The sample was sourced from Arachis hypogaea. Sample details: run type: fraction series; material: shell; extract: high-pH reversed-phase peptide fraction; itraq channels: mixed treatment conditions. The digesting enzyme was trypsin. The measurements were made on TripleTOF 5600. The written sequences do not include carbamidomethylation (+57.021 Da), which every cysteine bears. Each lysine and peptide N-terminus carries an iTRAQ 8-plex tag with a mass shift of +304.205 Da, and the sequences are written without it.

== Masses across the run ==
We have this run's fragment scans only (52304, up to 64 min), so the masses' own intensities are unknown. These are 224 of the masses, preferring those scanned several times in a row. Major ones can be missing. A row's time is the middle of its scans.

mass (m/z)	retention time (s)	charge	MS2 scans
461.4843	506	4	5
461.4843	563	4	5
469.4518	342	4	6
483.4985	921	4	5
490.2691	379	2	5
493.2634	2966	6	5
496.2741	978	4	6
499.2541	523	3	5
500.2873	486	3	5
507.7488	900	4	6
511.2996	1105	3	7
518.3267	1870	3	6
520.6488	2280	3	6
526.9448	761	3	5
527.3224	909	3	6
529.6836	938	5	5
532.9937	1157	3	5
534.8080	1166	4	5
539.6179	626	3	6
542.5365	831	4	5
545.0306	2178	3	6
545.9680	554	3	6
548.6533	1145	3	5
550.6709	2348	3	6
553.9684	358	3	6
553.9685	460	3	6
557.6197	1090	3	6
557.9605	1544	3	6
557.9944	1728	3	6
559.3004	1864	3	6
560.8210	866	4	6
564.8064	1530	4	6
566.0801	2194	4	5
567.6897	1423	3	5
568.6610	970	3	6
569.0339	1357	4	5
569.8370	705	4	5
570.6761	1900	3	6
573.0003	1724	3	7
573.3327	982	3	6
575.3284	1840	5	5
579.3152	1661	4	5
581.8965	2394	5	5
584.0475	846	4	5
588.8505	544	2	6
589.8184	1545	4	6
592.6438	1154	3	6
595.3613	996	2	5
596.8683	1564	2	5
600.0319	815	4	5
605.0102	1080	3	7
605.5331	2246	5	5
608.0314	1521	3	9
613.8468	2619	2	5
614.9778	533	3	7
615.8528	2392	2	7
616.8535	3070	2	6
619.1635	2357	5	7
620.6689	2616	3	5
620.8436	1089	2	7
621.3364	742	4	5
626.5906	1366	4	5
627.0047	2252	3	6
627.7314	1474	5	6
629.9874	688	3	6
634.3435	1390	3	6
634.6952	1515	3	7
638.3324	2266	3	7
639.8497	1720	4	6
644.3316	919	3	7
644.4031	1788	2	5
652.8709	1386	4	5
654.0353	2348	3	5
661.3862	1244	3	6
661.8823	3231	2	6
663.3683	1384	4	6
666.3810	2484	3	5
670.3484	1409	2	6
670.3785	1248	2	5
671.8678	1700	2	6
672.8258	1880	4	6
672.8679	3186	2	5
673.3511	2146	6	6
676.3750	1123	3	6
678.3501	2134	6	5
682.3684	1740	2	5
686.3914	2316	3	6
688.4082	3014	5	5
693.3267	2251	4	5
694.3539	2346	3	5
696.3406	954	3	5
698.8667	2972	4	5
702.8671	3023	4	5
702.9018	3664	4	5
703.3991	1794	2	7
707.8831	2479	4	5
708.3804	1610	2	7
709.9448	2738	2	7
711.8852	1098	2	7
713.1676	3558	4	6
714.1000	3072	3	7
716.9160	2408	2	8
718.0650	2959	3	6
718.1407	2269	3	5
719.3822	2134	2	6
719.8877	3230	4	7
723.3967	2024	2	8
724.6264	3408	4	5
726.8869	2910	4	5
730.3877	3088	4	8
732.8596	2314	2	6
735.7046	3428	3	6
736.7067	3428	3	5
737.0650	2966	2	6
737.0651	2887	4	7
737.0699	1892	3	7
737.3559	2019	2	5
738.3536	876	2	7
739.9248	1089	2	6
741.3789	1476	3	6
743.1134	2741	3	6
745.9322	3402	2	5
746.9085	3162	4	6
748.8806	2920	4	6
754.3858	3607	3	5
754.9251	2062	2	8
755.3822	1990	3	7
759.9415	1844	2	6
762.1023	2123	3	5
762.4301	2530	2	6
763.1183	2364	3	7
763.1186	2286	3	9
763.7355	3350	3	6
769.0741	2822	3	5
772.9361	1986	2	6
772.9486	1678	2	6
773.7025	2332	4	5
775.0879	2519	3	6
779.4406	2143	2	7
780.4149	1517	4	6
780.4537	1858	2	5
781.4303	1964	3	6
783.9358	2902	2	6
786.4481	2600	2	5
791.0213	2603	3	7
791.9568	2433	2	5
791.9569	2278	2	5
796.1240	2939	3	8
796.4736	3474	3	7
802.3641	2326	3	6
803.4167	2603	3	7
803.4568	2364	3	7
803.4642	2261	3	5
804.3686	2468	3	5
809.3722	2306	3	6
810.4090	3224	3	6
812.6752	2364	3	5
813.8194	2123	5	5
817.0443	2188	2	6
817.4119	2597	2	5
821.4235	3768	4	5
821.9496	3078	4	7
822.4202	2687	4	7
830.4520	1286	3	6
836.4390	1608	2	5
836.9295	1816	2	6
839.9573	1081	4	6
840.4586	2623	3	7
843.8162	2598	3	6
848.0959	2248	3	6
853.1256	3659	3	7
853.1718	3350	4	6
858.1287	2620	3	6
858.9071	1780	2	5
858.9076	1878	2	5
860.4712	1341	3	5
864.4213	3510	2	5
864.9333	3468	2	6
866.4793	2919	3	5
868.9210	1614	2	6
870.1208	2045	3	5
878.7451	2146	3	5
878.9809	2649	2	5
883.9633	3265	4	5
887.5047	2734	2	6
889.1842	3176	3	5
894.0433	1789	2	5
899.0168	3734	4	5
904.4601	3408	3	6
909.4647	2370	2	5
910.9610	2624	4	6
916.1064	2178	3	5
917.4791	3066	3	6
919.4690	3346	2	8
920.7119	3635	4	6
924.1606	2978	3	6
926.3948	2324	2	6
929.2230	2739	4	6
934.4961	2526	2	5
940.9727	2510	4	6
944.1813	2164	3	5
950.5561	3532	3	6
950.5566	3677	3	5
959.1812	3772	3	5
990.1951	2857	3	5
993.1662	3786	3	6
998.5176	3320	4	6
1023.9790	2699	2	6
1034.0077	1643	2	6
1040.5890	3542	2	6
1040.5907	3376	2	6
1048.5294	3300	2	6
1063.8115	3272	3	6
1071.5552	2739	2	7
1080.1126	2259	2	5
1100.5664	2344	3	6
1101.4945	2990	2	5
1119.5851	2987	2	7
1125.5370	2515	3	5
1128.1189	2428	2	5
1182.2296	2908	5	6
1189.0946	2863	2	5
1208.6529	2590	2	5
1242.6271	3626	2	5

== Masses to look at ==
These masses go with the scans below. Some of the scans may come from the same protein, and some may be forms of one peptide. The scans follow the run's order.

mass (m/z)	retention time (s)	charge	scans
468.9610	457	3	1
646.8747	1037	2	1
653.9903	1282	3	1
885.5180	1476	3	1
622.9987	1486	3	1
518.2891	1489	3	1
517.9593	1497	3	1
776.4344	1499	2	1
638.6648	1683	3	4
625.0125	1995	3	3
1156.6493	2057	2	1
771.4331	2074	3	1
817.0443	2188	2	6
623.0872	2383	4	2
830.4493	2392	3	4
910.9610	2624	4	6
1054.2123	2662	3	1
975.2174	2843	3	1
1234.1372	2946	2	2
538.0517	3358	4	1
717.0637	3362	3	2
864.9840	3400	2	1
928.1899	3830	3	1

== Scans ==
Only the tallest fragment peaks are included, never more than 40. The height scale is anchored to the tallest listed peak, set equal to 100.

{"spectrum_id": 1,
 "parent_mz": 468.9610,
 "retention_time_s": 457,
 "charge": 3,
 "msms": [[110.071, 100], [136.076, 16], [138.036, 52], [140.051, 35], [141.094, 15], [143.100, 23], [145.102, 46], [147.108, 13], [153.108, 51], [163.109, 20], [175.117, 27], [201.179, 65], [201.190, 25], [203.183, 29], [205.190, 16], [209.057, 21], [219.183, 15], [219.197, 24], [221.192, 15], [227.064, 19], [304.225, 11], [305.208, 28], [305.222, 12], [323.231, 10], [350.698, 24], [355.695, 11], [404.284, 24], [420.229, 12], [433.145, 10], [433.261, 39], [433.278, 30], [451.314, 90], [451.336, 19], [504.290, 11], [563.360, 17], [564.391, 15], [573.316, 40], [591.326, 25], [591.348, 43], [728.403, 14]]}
Fragment annotation: 451.31: y1 +K; 564.39: y2 +L; 433.28: b1 +Q; 591.35: b3 +AS; 728.40: b4 +H; 355.70: b4-H2O^2+; 110.07: imm H
Putative peptide: QASHLLK
Estimated probability: 98%

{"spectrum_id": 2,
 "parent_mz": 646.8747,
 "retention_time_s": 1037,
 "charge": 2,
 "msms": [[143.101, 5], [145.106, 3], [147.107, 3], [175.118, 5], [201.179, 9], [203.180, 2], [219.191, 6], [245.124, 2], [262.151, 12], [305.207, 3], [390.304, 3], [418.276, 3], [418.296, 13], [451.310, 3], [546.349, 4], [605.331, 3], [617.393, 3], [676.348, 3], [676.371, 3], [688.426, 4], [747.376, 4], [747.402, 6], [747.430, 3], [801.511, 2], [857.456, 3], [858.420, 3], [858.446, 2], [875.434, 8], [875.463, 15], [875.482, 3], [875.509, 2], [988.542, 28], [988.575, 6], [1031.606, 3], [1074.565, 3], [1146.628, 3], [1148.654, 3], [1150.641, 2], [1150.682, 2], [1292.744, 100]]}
Fragment annotation: 175.12: y1 +R; 262.15: y2 +S; 605.33: y5 +LTE; 676.37: y6 +A; 747.40: y7 +A; 875.46: y8 +Q; 418.30: b1 +I; 546.35: b2 +Q; 617.39: b3 +A; 688.43: b4 +A; 801.51: b5 +L; 1031.61: b7 +TE; 245.12: y2-NH3; 857.46: y8-H2O; 858.42: y8-NH3; 390.30: a1; 1292.74: precursor
Putative peptide: IQAALTESR
Estimated probability: 99%

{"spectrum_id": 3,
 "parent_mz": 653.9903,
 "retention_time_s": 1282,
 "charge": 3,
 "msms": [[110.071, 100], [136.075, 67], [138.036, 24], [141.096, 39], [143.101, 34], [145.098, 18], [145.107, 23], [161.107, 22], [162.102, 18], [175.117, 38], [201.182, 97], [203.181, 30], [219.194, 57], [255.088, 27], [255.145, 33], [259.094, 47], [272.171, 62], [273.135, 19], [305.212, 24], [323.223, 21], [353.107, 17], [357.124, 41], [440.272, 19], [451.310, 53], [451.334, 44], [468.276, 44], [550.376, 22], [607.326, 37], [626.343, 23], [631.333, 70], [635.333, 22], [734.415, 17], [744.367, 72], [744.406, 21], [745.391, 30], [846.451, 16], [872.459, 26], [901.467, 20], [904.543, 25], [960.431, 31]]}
Fragment annotation: 175.12: y1 +R; 744.37: y7; 960.43: y9 +SE; 626.34: b3 +SSF; 901.47: b5 +FQ; 305.21: whole tag
Putative peptide: SSFFQVSEPSNAAER
Estimated probability: 90%

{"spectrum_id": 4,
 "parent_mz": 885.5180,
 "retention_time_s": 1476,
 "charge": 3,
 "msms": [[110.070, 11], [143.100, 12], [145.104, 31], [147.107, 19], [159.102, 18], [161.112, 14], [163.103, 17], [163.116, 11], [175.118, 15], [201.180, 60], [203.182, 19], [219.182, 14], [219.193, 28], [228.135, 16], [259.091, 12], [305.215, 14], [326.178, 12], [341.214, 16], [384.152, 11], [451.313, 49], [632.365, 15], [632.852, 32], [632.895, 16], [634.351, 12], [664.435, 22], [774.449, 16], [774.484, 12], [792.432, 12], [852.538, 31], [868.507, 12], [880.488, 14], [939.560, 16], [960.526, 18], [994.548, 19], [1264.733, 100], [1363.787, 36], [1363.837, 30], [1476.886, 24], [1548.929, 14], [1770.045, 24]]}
Fragment annotation: 451.31: y1 +K; 664.44: y4 +GGV; 880.49: y6 +DT; 994.55: y7 +N; 852.54: b2 +KD; 939.56: b3 +S; 1264.73: b6 +PLD; 1363.79: b7 +V; 1476.89: b8 +I
Putative peptide: KDSPLDVIAINDTGGVK
Estimated probability: 99%

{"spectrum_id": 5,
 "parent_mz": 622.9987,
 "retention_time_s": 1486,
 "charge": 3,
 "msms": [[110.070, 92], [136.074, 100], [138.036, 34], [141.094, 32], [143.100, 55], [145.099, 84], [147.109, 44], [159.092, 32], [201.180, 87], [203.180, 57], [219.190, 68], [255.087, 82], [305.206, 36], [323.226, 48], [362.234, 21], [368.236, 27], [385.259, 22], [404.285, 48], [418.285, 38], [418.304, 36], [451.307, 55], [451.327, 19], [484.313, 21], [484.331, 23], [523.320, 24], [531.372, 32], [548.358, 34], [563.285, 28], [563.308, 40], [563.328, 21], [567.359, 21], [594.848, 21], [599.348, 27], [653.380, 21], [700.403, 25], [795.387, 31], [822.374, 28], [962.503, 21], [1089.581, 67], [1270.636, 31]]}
Fragment annotation: 385.26: y3 +PLR; 484.33: y4 +V; 599.35: y5 +D; 700.40: y6 +T; 962.50: y8 +DF; 362.23: b1 +G; 563.31: b3 +SN; 368.24: y3-NH3
Putative peptide: GSNITGADFTDVPLR
Estimated probability: 90%

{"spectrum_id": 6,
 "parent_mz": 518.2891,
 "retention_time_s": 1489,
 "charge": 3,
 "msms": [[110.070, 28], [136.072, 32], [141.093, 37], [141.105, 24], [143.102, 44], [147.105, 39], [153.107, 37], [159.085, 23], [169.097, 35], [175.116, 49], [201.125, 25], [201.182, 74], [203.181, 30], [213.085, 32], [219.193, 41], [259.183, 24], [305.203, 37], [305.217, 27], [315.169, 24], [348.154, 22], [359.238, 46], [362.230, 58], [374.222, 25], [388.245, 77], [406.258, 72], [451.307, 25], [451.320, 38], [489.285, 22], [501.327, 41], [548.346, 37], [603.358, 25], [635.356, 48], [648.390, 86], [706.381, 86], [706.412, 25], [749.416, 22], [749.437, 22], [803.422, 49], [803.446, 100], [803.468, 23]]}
Fragment annotation: 175.12: y1 +R; 359.24: y3 +AL; 635.36: y5 +FE; 706.38: y6 +A; 803.45: y7 +P; 406.26: b1 +T; 648.39: b3 +IE; 749.44: b4 +T; 501.33: b2-H2O; 348.15: AFE internal
Putative peptide: TIETPAFEALR via the M+1 peak
Estimated probability: 99%

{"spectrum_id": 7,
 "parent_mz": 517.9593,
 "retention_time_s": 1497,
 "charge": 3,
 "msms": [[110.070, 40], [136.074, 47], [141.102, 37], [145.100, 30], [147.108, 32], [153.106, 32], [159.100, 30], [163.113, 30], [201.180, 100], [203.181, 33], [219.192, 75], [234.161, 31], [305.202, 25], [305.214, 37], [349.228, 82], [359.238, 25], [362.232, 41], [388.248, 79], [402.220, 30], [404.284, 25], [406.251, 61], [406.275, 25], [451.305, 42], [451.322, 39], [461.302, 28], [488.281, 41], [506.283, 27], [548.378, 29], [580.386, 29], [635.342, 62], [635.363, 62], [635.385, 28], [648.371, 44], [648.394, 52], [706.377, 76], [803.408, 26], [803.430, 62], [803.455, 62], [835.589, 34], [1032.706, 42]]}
Fragment annotation: 359.24: y3 +ALR; 488.28: y4 +E; 635.34: y5 +F; 706.38: y6 +A; 803.43: y7 +P; 402.22: y7^2+; 406.25: b1 +T; 648.39: b3 +IE
Putative peptide: TIETPAFEALR
Estimated probability: 99%

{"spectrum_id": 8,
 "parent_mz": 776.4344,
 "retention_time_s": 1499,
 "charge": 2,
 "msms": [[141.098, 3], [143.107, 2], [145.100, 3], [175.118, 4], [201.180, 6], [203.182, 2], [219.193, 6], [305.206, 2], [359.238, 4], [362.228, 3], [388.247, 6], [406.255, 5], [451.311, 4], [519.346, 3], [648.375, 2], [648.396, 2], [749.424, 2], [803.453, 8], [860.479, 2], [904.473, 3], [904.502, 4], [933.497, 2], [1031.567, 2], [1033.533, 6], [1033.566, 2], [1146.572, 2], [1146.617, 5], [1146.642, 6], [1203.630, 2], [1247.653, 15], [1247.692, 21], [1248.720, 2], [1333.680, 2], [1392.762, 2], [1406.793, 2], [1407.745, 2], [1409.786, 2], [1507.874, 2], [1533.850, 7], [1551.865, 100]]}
The same neutral mass as scan 7, in a different charge state and at about the same time. Recurring here: that scan's b1, b3 and y3.
Fragment annotation: 175.12: y1 +R; 359.24: y3 +AL; 803.45: y7; 904.50: y8 +T; 1033.53: y9 +E; 1146.62: y10 +I; 406.26: b1 +T; 519.35: b2 +I; 648.40: b3 +E; 749.42: b4 +T; 1551.87: precursor
Putative peptide: TIETPAFEALR
Estimated probability: 99%

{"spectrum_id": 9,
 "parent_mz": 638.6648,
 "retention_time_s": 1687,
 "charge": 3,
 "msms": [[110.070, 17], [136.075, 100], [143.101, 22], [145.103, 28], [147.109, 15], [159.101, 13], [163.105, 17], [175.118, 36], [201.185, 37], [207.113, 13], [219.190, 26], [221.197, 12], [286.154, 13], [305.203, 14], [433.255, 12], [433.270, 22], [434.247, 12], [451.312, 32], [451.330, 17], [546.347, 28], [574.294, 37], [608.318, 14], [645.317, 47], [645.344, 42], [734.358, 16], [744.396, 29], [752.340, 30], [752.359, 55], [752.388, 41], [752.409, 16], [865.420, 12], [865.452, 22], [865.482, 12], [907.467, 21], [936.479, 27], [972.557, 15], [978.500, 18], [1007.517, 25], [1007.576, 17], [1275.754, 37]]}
Fragment annotation: 175.12: y1 +R; 574.29: y5; 645.34: y6 +A; 744.40: y7 +V; 907.47: y8 +Y; 978.50: y9 +A; 608.32: b3 +TSD; 752.36: b5 +SG; 865.45: b6 +L; 936.48: b7 +A; 1007.52: b8 +A; 645.32: y13-NH3^2+; 734.36: b5-H2O; 136.08: imm Y
Putative peptide: TSDSGLAAYVAGQVDR
Estimated probability: 99%

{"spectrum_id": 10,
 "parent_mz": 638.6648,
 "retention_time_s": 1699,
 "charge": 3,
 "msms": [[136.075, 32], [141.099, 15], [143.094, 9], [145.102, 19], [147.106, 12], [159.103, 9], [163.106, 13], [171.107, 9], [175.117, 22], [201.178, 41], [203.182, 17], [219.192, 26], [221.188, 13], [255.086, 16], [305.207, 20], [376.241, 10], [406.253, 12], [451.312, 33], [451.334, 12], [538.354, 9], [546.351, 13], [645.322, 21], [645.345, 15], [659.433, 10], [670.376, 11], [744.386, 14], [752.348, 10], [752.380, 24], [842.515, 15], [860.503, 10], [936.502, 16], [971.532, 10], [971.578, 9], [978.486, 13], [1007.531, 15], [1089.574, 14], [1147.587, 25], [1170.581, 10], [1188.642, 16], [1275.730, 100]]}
Same precursor as scan 9 and at about the same time. Recurring here: scan 9's b8, y1, y7 and y9.
Fragment annotation: 175.12: y1 +R; 645.32: y6; 744.39: y7 +V; 978.49: y9 +AY; 406.25: b1 +T; 752.38: b5; 936.50: b7 +LA; 1007.53: b8 +A; 1170.58: b9 +Y; 136.08: imm Y; 305.21: whole tag
Putative peptide: TSDSGLAAYVAGQVDR
Estimated probability: 90%

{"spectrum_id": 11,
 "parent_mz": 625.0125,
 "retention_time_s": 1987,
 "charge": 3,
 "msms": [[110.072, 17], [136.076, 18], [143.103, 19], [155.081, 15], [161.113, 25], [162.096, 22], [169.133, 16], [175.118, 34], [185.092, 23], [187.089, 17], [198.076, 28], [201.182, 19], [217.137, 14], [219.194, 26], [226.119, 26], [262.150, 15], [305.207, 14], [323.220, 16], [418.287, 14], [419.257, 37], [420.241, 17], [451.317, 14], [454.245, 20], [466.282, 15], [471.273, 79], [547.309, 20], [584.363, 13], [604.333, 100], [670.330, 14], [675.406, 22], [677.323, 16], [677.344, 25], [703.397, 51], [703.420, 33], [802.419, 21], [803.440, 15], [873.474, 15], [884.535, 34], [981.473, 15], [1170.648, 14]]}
Fragment annotation: 175.12: y1 +R; 471.27: y5; 584.36: y6 +L; 802.42: y8 +SM; 873.47: y9 +A; 1170.65: y12 +PSL; 419.26: b1 +N; 547.31: b2 +Q; 604.33: b3 +G; 703.40: b4 +V; 454.25: y5-NH3; 675.41: a4; 155.08: PG internal; 185.09: PS internal; 226.12: PGA internal
Putative peptide: NQGVPSLASMLPGAAR
Estimated probability: 99%

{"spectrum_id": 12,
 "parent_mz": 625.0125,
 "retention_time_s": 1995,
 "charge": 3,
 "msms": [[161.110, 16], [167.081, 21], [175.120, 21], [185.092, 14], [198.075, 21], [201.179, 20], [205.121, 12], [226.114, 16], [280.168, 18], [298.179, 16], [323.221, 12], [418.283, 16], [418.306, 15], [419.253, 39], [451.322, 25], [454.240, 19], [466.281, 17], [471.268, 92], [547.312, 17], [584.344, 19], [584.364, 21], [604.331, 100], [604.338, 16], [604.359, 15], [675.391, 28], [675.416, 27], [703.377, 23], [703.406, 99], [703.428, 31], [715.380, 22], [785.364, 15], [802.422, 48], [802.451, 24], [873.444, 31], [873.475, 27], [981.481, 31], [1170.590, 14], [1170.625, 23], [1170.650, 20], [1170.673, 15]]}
The same precursor as scan 11 and at about the same time. Recurring here: that scan's b2, b3, b4, y1, y5, y8, y9 and y12.
Fragment annotation: 175.12: y1 +R; 471.27: y5; 584.34: y6 +L; 715.38: y7 +M; 802.42: y8 +S; 873.48: y9 +A; 1170.63: y12 +PSL; 419.25: b1 +N; 547.31: b2 +Q; 604.34: b3 +G; 703.41: b4 +V; 454.24: y5-NH3; 167.08: PS-H2O internal; 185.09: PS internal
Putative peptide: NQGVPSLASMLPGAAR
Estimated probability: 99%

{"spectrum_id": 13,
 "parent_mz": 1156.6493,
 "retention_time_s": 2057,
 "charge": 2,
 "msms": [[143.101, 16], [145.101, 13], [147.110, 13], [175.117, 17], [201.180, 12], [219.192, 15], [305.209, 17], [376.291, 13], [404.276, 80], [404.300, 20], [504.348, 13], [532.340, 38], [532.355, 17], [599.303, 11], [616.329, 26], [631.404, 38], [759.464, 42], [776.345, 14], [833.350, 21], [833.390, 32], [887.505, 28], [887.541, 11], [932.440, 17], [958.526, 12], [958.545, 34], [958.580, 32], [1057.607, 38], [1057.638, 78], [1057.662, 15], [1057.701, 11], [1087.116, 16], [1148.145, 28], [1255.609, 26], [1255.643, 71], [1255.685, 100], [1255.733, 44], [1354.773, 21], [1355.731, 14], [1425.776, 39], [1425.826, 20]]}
Fragment annotation: 175.12: y1 +R; 616.33: y5; 776.35: y6 +C; 833.39: y7 +G; 932.44: y8 +V; 1255.69: y11 +PIL; 1425.78: y13 +AV; 404.28: b1 +V; 532.34: b2 +Q; 631.40: b3 +V; 759.46: b4 +Q; 887.54: b5 +Q; 958.55: b6 +A; 1057.64: b7 +V; 599.30: y5-NH3; 376.29: a1; 504.35: a2; 1148.15: precursor-NH3^2+
Putative peptide: VQVQQAVPILVGCPACLR
Estimated probability: 99%

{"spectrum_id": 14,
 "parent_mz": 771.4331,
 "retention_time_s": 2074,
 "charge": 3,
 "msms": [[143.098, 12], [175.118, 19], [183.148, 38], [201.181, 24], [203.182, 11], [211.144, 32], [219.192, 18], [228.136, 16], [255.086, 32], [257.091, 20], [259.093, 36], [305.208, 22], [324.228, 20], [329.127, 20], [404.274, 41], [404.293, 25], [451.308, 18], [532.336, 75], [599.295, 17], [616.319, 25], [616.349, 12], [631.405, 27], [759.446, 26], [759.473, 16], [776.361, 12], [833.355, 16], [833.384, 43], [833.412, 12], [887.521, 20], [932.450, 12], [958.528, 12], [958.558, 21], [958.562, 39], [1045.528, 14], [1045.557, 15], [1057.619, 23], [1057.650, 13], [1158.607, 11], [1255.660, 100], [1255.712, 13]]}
The same neutral mass as scan 13, in a different charge state and at about the same time. The peaks in common include that scan's b6, b7, y1, y5, y6, y7, y8 and y11.
Fragment annotation: 175.12: y1 +R; 616.32: y5; 776.36: y6 +C; 833.38: y7 +G; 932.45: y8 +V; 1045.53: y9 +L; 1158.61: y10 +I; 1255.66: y11 +P; 404.27: b1 +V; 532.34: b2 +Q; 631.41: b3 +V; 759.47: b4 +Q; 887.52: b5 +Q; 958.56: b6 +A; 1057.62: b7 +V; 599.30: y5-NH3; 183.15: PI-CO internal; 211.14: PI internal; 324.23: PIL internal; 329.13: CPA internal
Putative peptide: VQVQQAVPILVGCPACLR
Estimated probability: 99%

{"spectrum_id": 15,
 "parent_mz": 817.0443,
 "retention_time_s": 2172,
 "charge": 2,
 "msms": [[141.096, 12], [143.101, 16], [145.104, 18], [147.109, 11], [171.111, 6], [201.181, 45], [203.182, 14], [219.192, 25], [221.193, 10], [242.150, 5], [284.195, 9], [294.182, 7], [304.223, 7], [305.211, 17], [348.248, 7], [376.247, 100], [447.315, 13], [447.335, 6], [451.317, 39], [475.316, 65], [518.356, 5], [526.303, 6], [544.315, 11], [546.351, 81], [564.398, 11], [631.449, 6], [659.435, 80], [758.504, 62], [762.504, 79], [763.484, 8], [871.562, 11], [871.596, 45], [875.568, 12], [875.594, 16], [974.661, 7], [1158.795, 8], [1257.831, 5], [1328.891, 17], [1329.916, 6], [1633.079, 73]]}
Fragment annotation: 451.32: y1 +K; 564.40: y2 +L; 762.50: y4 +PT; 875.59: y5 +L; 974.66: y6 +V; 1158.80: y8 +AL; 1257.83: y9 +V; 376.25: b1 +A; 475.32: b2 +V; 546.35: b3 +A; 659.44: b4 +L; 758.50: b5 +V; 871.60: b6 +L; 348.25: a1; 447.32: a2; 518.36: a3; 1633.08: precursor; 171.11: VA internal; 284.20: VAL internal; 305.21: whole tag
Putative peptide: AVALVLPTLK
Estimated probability: 99%

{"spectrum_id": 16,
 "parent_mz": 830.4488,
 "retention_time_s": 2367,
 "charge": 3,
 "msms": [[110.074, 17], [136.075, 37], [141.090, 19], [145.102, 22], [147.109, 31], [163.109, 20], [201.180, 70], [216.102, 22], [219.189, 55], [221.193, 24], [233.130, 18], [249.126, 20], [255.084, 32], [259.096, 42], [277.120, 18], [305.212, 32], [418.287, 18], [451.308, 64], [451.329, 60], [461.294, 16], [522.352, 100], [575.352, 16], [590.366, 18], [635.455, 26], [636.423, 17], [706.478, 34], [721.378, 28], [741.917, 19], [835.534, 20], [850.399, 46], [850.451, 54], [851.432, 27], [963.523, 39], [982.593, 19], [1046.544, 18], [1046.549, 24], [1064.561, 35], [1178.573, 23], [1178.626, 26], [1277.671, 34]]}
Fragment annotation: 522.35: y2 +AK; 706.48: y4 +AI; 835.53: y5 +E; 982.59: y6 +F; 721.38: b4; 963.52: b6 +EI; 1064.56: b7 +T; 1178.63: b8 +N; 1277.67: b9 +V; 1046.55: b7-H2O; 461.29: a2; 305.21: whole tag
Putative peptide: PSTMEITNVTEFEAIAK
Estimated probability: 99%

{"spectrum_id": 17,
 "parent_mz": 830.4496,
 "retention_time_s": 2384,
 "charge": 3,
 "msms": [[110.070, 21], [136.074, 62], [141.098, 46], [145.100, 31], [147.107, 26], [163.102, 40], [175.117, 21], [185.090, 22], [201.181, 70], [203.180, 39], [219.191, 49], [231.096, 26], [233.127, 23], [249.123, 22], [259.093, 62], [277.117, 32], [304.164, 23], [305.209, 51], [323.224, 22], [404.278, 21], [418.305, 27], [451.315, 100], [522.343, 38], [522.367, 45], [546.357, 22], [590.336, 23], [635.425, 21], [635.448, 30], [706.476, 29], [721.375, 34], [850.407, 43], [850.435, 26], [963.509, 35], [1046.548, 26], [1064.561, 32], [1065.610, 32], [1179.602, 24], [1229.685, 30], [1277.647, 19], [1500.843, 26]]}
Same precursor as scan 16 and at about the same time. Recurring here: that scan's b4, b6, b7, b9 and y4.
Fragment annotation: 451.32: y1 +K; 635.45: y3 +IA; 706.48: y4 +A; 590.34: b3 +PST; 721.38: b4 +M; 850.44: b5 +E; 963.51: b6 +I; 1064.56: b7 +T; 1277.65: b9 +NV; 1046.55: b7-H2O; 305.21: whole tag
Putative peptide: PSTMEITNVTEFEAIAK
Estimated probability: 99%

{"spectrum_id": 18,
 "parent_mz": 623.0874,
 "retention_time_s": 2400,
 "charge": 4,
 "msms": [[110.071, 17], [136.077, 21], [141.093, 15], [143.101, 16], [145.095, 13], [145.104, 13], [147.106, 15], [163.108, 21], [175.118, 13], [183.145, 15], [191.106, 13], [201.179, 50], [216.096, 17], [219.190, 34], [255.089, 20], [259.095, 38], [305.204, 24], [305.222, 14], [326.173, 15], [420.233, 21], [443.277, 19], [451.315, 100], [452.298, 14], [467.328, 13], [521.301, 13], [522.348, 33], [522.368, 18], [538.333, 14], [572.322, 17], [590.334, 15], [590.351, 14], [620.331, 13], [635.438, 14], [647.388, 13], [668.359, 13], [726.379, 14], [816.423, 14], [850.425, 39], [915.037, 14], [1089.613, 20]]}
Same neutral mass as scan 17, at another charge and at about the same time. Recurring here: that scan's b3, b5, y1 and y3.
Fragment annotation: 451.32: y1 +K; 522.35: y2 +A; 635.44: y3 +I; 590.35: b3 +PST; 850.43: b5 +ME
Putative peptide: PSTMEITNVTEFEAIAK
Estimated probability: 90%

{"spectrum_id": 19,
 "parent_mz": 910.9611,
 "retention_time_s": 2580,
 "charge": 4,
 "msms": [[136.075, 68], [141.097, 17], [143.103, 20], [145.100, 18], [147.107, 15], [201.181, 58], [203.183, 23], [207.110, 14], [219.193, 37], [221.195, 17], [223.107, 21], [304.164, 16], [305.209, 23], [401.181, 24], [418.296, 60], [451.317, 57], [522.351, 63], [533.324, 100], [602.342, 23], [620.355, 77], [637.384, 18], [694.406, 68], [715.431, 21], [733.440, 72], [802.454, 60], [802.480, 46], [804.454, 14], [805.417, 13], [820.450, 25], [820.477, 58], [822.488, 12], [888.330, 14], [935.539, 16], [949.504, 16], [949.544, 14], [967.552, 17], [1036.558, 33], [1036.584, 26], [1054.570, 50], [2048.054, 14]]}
Fragment annotation: -
Putative peptide: none found

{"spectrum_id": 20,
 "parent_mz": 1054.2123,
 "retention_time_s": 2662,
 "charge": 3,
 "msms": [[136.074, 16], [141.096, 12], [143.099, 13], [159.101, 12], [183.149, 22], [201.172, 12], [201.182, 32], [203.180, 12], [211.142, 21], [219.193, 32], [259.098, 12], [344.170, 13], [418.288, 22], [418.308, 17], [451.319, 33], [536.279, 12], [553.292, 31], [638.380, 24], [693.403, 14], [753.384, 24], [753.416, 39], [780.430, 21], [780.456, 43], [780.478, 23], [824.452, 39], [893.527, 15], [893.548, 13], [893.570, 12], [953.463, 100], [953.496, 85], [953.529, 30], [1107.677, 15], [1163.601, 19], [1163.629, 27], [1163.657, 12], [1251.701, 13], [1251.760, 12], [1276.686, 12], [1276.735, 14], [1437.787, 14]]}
Fragment annotation: 451.32: y1 +K; 780.46: y4 +SNQ; 893.53: y5 +I; 1107.68: y7 +TL; 1251.70: y9 +GS; 1437.79: y11 +GE; 638.38: b3 +LGY; 753.42: b4 +D; 824.45: b5 +A; 953.50: b6 +E; 1163.63: b8 +PL; 1276.69: b9 +L; 136.07: imm Y
Putative peptide: LGYDAEPLLNDMSGEGSTLISNQK
Estimated probability: 99%

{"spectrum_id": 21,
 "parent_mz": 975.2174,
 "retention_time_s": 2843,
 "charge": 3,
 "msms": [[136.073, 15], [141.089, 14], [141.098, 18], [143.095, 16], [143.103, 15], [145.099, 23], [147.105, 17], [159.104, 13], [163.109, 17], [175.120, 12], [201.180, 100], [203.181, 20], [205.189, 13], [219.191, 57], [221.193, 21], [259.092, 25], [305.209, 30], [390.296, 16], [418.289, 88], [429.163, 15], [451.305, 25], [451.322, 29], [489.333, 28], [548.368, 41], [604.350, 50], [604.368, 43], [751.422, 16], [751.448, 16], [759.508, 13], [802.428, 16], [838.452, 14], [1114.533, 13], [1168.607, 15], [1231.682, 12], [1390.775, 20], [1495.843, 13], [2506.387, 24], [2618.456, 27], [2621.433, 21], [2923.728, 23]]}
Fragment annotation: 451.32: y1 +K; 2506.39: y19; 418.29: b1 +L; 489.33: b2 +A; 604.37: b3 +D; 751.42: b4 +F; 838.45: b5 +S; 1168.61: b8 +TTQ; 390.30: a1; 305.21: whole tag
Putative peptide: LADFSTTQFITTTFRPELVK
Estimated probability: 90%

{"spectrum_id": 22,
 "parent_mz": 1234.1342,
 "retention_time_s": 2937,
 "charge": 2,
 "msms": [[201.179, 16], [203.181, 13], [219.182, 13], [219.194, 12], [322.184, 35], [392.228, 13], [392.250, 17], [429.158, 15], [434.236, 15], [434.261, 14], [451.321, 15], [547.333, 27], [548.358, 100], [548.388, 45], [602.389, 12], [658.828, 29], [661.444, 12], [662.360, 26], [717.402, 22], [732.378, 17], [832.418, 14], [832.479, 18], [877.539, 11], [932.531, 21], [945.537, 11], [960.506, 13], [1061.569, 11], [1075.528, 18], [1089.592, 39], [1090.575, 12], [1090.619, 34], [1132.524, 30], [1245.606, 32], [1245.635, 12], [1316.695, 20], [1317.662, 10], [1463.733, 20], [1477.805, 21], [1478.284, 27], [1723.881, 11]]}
Fragment annotation: 322.18: y2 +FR; 932.53: y8; 1061.57: y9 +E; 434.26: b1 +E; 547.33: b2 +L; 662.36: b3 +N(deam); 832.48: b5 +GI
Putative peptide: ELN(deam)GILSVCDEPLVSVDFR
Estimated probability: 85%

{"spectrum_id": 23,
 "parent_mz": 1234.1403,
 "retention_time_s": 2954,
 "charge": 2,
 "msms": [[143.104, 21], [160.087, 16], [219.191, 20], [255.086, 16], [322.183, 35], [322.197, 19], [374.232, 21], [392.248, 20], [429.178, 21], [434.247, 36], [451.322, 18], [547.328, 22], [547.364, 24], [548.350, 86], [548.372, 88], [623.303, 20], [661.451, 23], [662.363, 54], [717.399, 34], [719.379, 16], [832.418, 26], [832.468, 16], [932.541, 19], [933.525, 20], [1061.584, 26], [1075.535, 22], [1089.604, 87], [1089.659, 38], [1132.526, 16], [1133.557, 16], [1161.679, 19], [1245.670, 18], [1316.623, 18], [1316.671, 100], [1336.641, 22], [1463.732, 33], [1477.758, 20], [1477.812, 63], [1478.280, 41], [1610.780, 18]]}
The same precursor as scan 22 and at about the same time. Recurring here: that scan's b2, b3, b5 and y2.
Fragment annotation: 322.18: y2 +FR; 623.30: y5 +SVD; 1336.64: y11; 434.25: b1 +E; 547.33: b2 +L; 662.36: b3 +N(deam); 719.38: b4 +G; 832.47: b5 +I
Putative peptide: ELN(deam)GILSVCDEPLVSVDFR
Estimated probability: 85%

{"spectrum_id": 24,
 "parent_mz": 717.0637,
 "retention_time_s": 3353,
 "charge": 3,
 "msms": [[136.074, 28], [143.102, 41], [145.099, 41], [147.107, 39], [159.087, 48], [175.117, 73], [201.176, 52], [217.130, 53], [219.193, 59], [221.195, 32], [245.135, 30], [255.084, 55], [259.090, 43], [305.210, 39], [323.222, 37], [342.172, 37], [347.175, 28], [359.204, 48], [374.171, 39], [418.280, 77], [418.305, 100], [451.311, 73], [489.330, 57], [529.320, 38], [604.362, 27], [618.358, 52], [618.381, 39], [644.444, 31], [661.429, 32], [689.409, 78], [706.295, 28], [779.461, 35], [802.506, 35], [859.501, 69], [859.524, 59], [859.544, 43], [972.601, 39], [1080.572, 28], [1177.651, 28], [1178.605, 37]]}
Fragment annotation: 175.12: y1 +R; 359.20: y3 +PS; 418.31: b1 +L; 489.33: b2 +A; 618.38: b3 +E; 689.41: b4 +A; 802.51: b5 +L; 859.52: b6 +G; 972.60: b7 +L; 342.17: y3-NH3; 347.18: FQA internal; 374.17: PFE internal
Putative peptide: LAEALGLPFEFQAVPSR
Estimated probability: 99%

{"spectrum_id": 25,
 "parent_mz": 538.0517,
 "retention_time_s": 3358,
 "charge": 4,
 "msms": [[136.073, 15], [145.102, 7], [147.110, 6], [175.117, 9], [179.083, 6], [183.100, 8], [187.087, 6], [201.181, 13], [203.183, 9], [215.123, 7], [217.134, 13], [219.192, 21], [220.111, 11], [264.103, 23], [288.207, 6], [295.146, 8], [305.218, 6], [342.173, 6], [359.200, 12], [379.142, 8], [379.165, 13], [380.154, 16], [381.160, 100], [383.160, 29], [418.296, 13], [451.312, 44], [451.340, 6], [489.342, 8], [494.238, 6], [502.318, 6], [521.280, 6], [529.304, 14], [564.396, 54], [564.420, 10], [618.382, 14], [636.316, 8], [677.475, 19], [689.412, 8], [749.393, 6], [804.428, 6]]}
Same neutral mass as scan 24, at another charge and at about the same time. Shared peaks include scan 24's b1, b2, b3, b4, y1 and y3.
Fragment annotation: 175.12: y1 +R; 359.20: y3 +PS; 529.30: y5 +AV; 804.43: y7 +FQ; 418.30: b1 +L; 489.34: b2 +A; 618.38: b3 +E; 689.41: b4 +A; 342.17: y3-NH3
Putative peptide: LAEALGLPFEFQAVPSR
Estimated probability: 99%

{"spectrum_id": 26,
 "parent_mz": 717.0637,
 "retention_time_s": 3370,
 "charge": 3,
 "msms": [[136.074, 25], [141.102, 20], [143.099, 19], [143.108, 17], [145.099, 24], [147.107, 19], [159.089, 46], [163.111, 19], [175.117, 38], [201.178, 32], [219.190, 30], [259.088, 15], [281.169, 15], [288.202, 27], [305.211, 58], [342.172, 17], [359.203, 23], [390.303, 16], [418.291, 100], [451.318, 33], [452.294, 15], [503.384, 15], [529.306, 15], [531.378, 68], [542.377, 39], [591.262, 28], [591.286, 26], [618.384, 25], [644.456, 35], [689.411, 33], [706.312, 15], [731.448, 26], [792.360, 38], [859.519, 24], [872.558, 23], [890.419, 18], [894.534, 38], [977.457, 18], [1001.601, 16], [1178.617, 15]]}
Same precursor as scan 24 and at about the same time. The peaks in common include scan 24's b3, b4, b6, y1 and y3.
Fragment annotation: 175.12: y1 +R; 359.20: y3 +PS; 529.31: y5 +AV; 418.29: b1 +L; 618.38: b3 +AE; 689.41: b4 +A; 859.52: b6 +LG; 342.17: y3-NH3; 390.30: a1; 305.21: whole tag
Putative peptide: LAEALGLPFEFQAVPSR
Estimated probability: 90%

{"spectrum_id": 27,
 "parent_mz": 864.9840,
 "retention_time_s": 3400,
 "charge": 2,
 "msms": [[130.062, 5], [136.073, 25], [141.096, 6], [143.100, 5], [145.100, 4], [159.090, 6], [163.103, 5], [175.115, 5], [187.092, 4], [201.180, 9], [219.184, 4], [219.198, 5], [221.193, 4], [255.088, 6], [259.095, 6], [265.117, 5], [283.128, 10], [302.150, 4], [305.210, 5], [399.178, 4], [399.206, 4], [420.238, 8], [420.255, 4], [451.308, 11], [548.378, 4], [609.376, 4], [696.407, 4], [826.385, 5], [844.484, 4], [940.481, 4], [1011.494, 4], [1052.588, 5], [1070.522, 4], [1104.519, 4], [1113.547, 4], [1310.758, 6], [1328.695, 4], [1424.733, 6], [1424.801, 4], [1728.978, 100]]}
Fragment annotation: 420.24: b1 +D; 826.39: b4 +YNE; 1328.70: b8; 1424.73: b9-NH3; 1728.98: precursor; 136.07: imm Y; 305.21: whole tag
Putative peptide: DYNELLLYLLR
Estimated probability: 90%

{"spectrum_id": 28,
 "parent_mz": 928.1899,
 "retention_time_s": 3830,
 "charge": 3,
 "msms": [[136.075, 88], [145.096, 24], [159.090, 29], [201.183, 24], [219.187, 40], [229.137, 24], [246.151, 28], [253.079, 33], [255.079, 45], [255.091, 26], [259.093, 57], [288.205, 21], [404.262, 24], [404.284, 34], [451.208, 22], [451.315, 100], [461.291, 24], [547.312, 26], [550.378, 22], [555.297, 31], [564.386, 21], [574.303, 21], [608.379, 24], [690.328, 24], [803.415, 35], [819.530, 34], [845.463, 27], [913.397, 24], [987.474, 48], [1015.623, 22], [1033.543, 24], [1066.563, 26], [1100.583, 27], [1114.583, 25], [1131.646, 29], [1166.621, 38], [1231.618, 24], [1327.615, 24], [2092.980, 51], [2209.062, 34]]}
Fragment annotation: 451.32: y1 +K; 1166.62: b7; 1100.58: b14-NH3^2+; 136.08: imm Y; 159.09: imm W
Putative peptide: WLYENGVTAVPKSYDK
Estimated probability: 55%

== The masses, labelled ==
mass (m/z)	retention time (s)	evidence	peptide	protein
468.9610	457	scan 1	QASHLLK	Glyceraldehyde-3-phosphate dehydrogenase (F8UX79)
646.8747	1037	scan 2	IQAALTESR	ER membrane protein complex subunit 7 beta-sandwich domain-containing protein (A0A445C138)
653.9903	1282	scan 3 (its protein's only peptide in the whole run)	SSFFQVSEPSNAAER	Mediator-associated protein (A0A444XEG3) (rests on one peptide)
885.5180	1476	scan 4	KDSPLDVIAINDTGGVK	Glyceraldehyde-3-phosphate dehydrogenase (F8UX79)
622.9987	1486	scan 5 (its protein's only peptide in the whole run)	GSNITGADFTDVPLR	Thylakoid lumenal 15 kDa protein (A0A444ZW84) (rests on one peptide)
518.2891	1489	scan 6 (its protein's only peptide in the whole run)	TIETPAFEALR via the M+1 peak	CTLH domain-containing protein (A0A444YJL3) (rests on one peptide)
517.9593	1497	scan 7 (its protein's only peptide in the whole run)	TIETPAFEALR	CTLH domain-containing protein (A0A444YJL3) (rests on one peptide)
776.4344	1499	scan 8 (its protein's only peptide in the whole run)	TIETPAFEALR	CTLH domain-containing protein (A0A444YJL3) (rests on one peptide)
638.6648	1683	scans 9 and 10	TSDSGLAAYVAGQVDR	(S)-2-hydroxy-acid oxidase (A0A444ZSC4)
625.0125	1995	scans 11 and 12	NQGVPSLASMLPGAAR	ER membrane protein complex subunit 7 beta-sandwich domain-containing protein (A0A445C138)
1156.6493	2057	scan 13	VQVQQAVPILVGCPACLR	SSD domain-containing protein (A0A444YG35)
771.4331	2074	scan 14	VQVQQAVPILVGCPACLR	SSD domain-containing protein (A0A444YG35)
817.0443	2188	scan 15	AVALVLPTLK	Glyceraldehyde-3-phosphate dehydrogenase (F8UX79)
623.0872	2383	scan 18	PSTMEITNVTEFEAIAK	(S)-2-hydroxy-acid oxidase (A0A444ZSC4)
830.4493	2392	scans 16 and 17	PSTMEITNVTEFEAIAK	(S)-2-hydroxy-acid oxidase (A0A444ZSC4)
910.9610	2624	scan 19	unassigned	-
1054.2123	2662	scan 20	LGYDAEPLLNDMSGEGSTLISNQK	SSD domain-containing protein (A0A444YG35)
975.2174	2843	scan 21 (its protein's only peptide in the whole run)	LADFSTTQFITTTFRPELVK	SMC hinge domain-containing protein (A0A445C4G7) (rests on one peptide)
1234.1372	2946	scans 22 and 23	ELN(deam)GILSVCDEPLVSVDFR	Glyceraldehyde-3-phosphate dehydrogenase (F8UX79)
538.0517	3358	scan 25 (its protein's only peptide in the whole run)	LAEALGLPFEFQAVPSR	Uncharacterized protein (A0A445BSP5) (rests on one peptide)
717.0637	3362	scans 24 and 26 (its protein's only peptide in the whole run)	LAEALGLPFEFQAVPSR	Uncharacterized protein (A0A445BSP5) (rests on one peptide)
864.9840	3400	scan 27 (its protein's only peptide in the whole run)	DYNELLLYLLR	DNA replication licensing factor MCM2 (A0A445EM19) (rests on one peptide)
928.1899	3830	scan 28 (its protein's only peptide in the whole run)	WLYENGVTAVPKSYDK (uncertain)	NADP-dependent oxidoreductase domain-containing protein (A0A445C2L7), if the peptide is right (rests on one peptide)

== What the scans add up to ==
- Scans 1, 4, 15, 22 and 23: 4 peptides of Glyceraldehyde-3-phosphate dehydrogenase (F8UX79). These scans cover residues 93-116, 285-294 and 338-356 of its 405 residues.
- Scans 2, 11 and 12: 2 peptides of ER membrane protein complex subunit 7 beta-sandwich domain-containing protein (Ahy_A08g040930, A0A445C138). These scans cover residues 115-123 and 191-206 of its 208 residues.
- Scans 9, 10, 16, 17 and 18: 2 peptides of (S)-2-hydroxy-acid oxidase (Ahy_B03g061888, A0A444ZSC4). These scans cover residues 88-104 and 284-299 of its 457 residues.
- Scans 13, 14 and 20: 2 peptides of SSD domain-containing protein (Ahy_B07g088955, A0A444YG35). These scans cover residues 102-119 and 311-334 of its 1277 residues.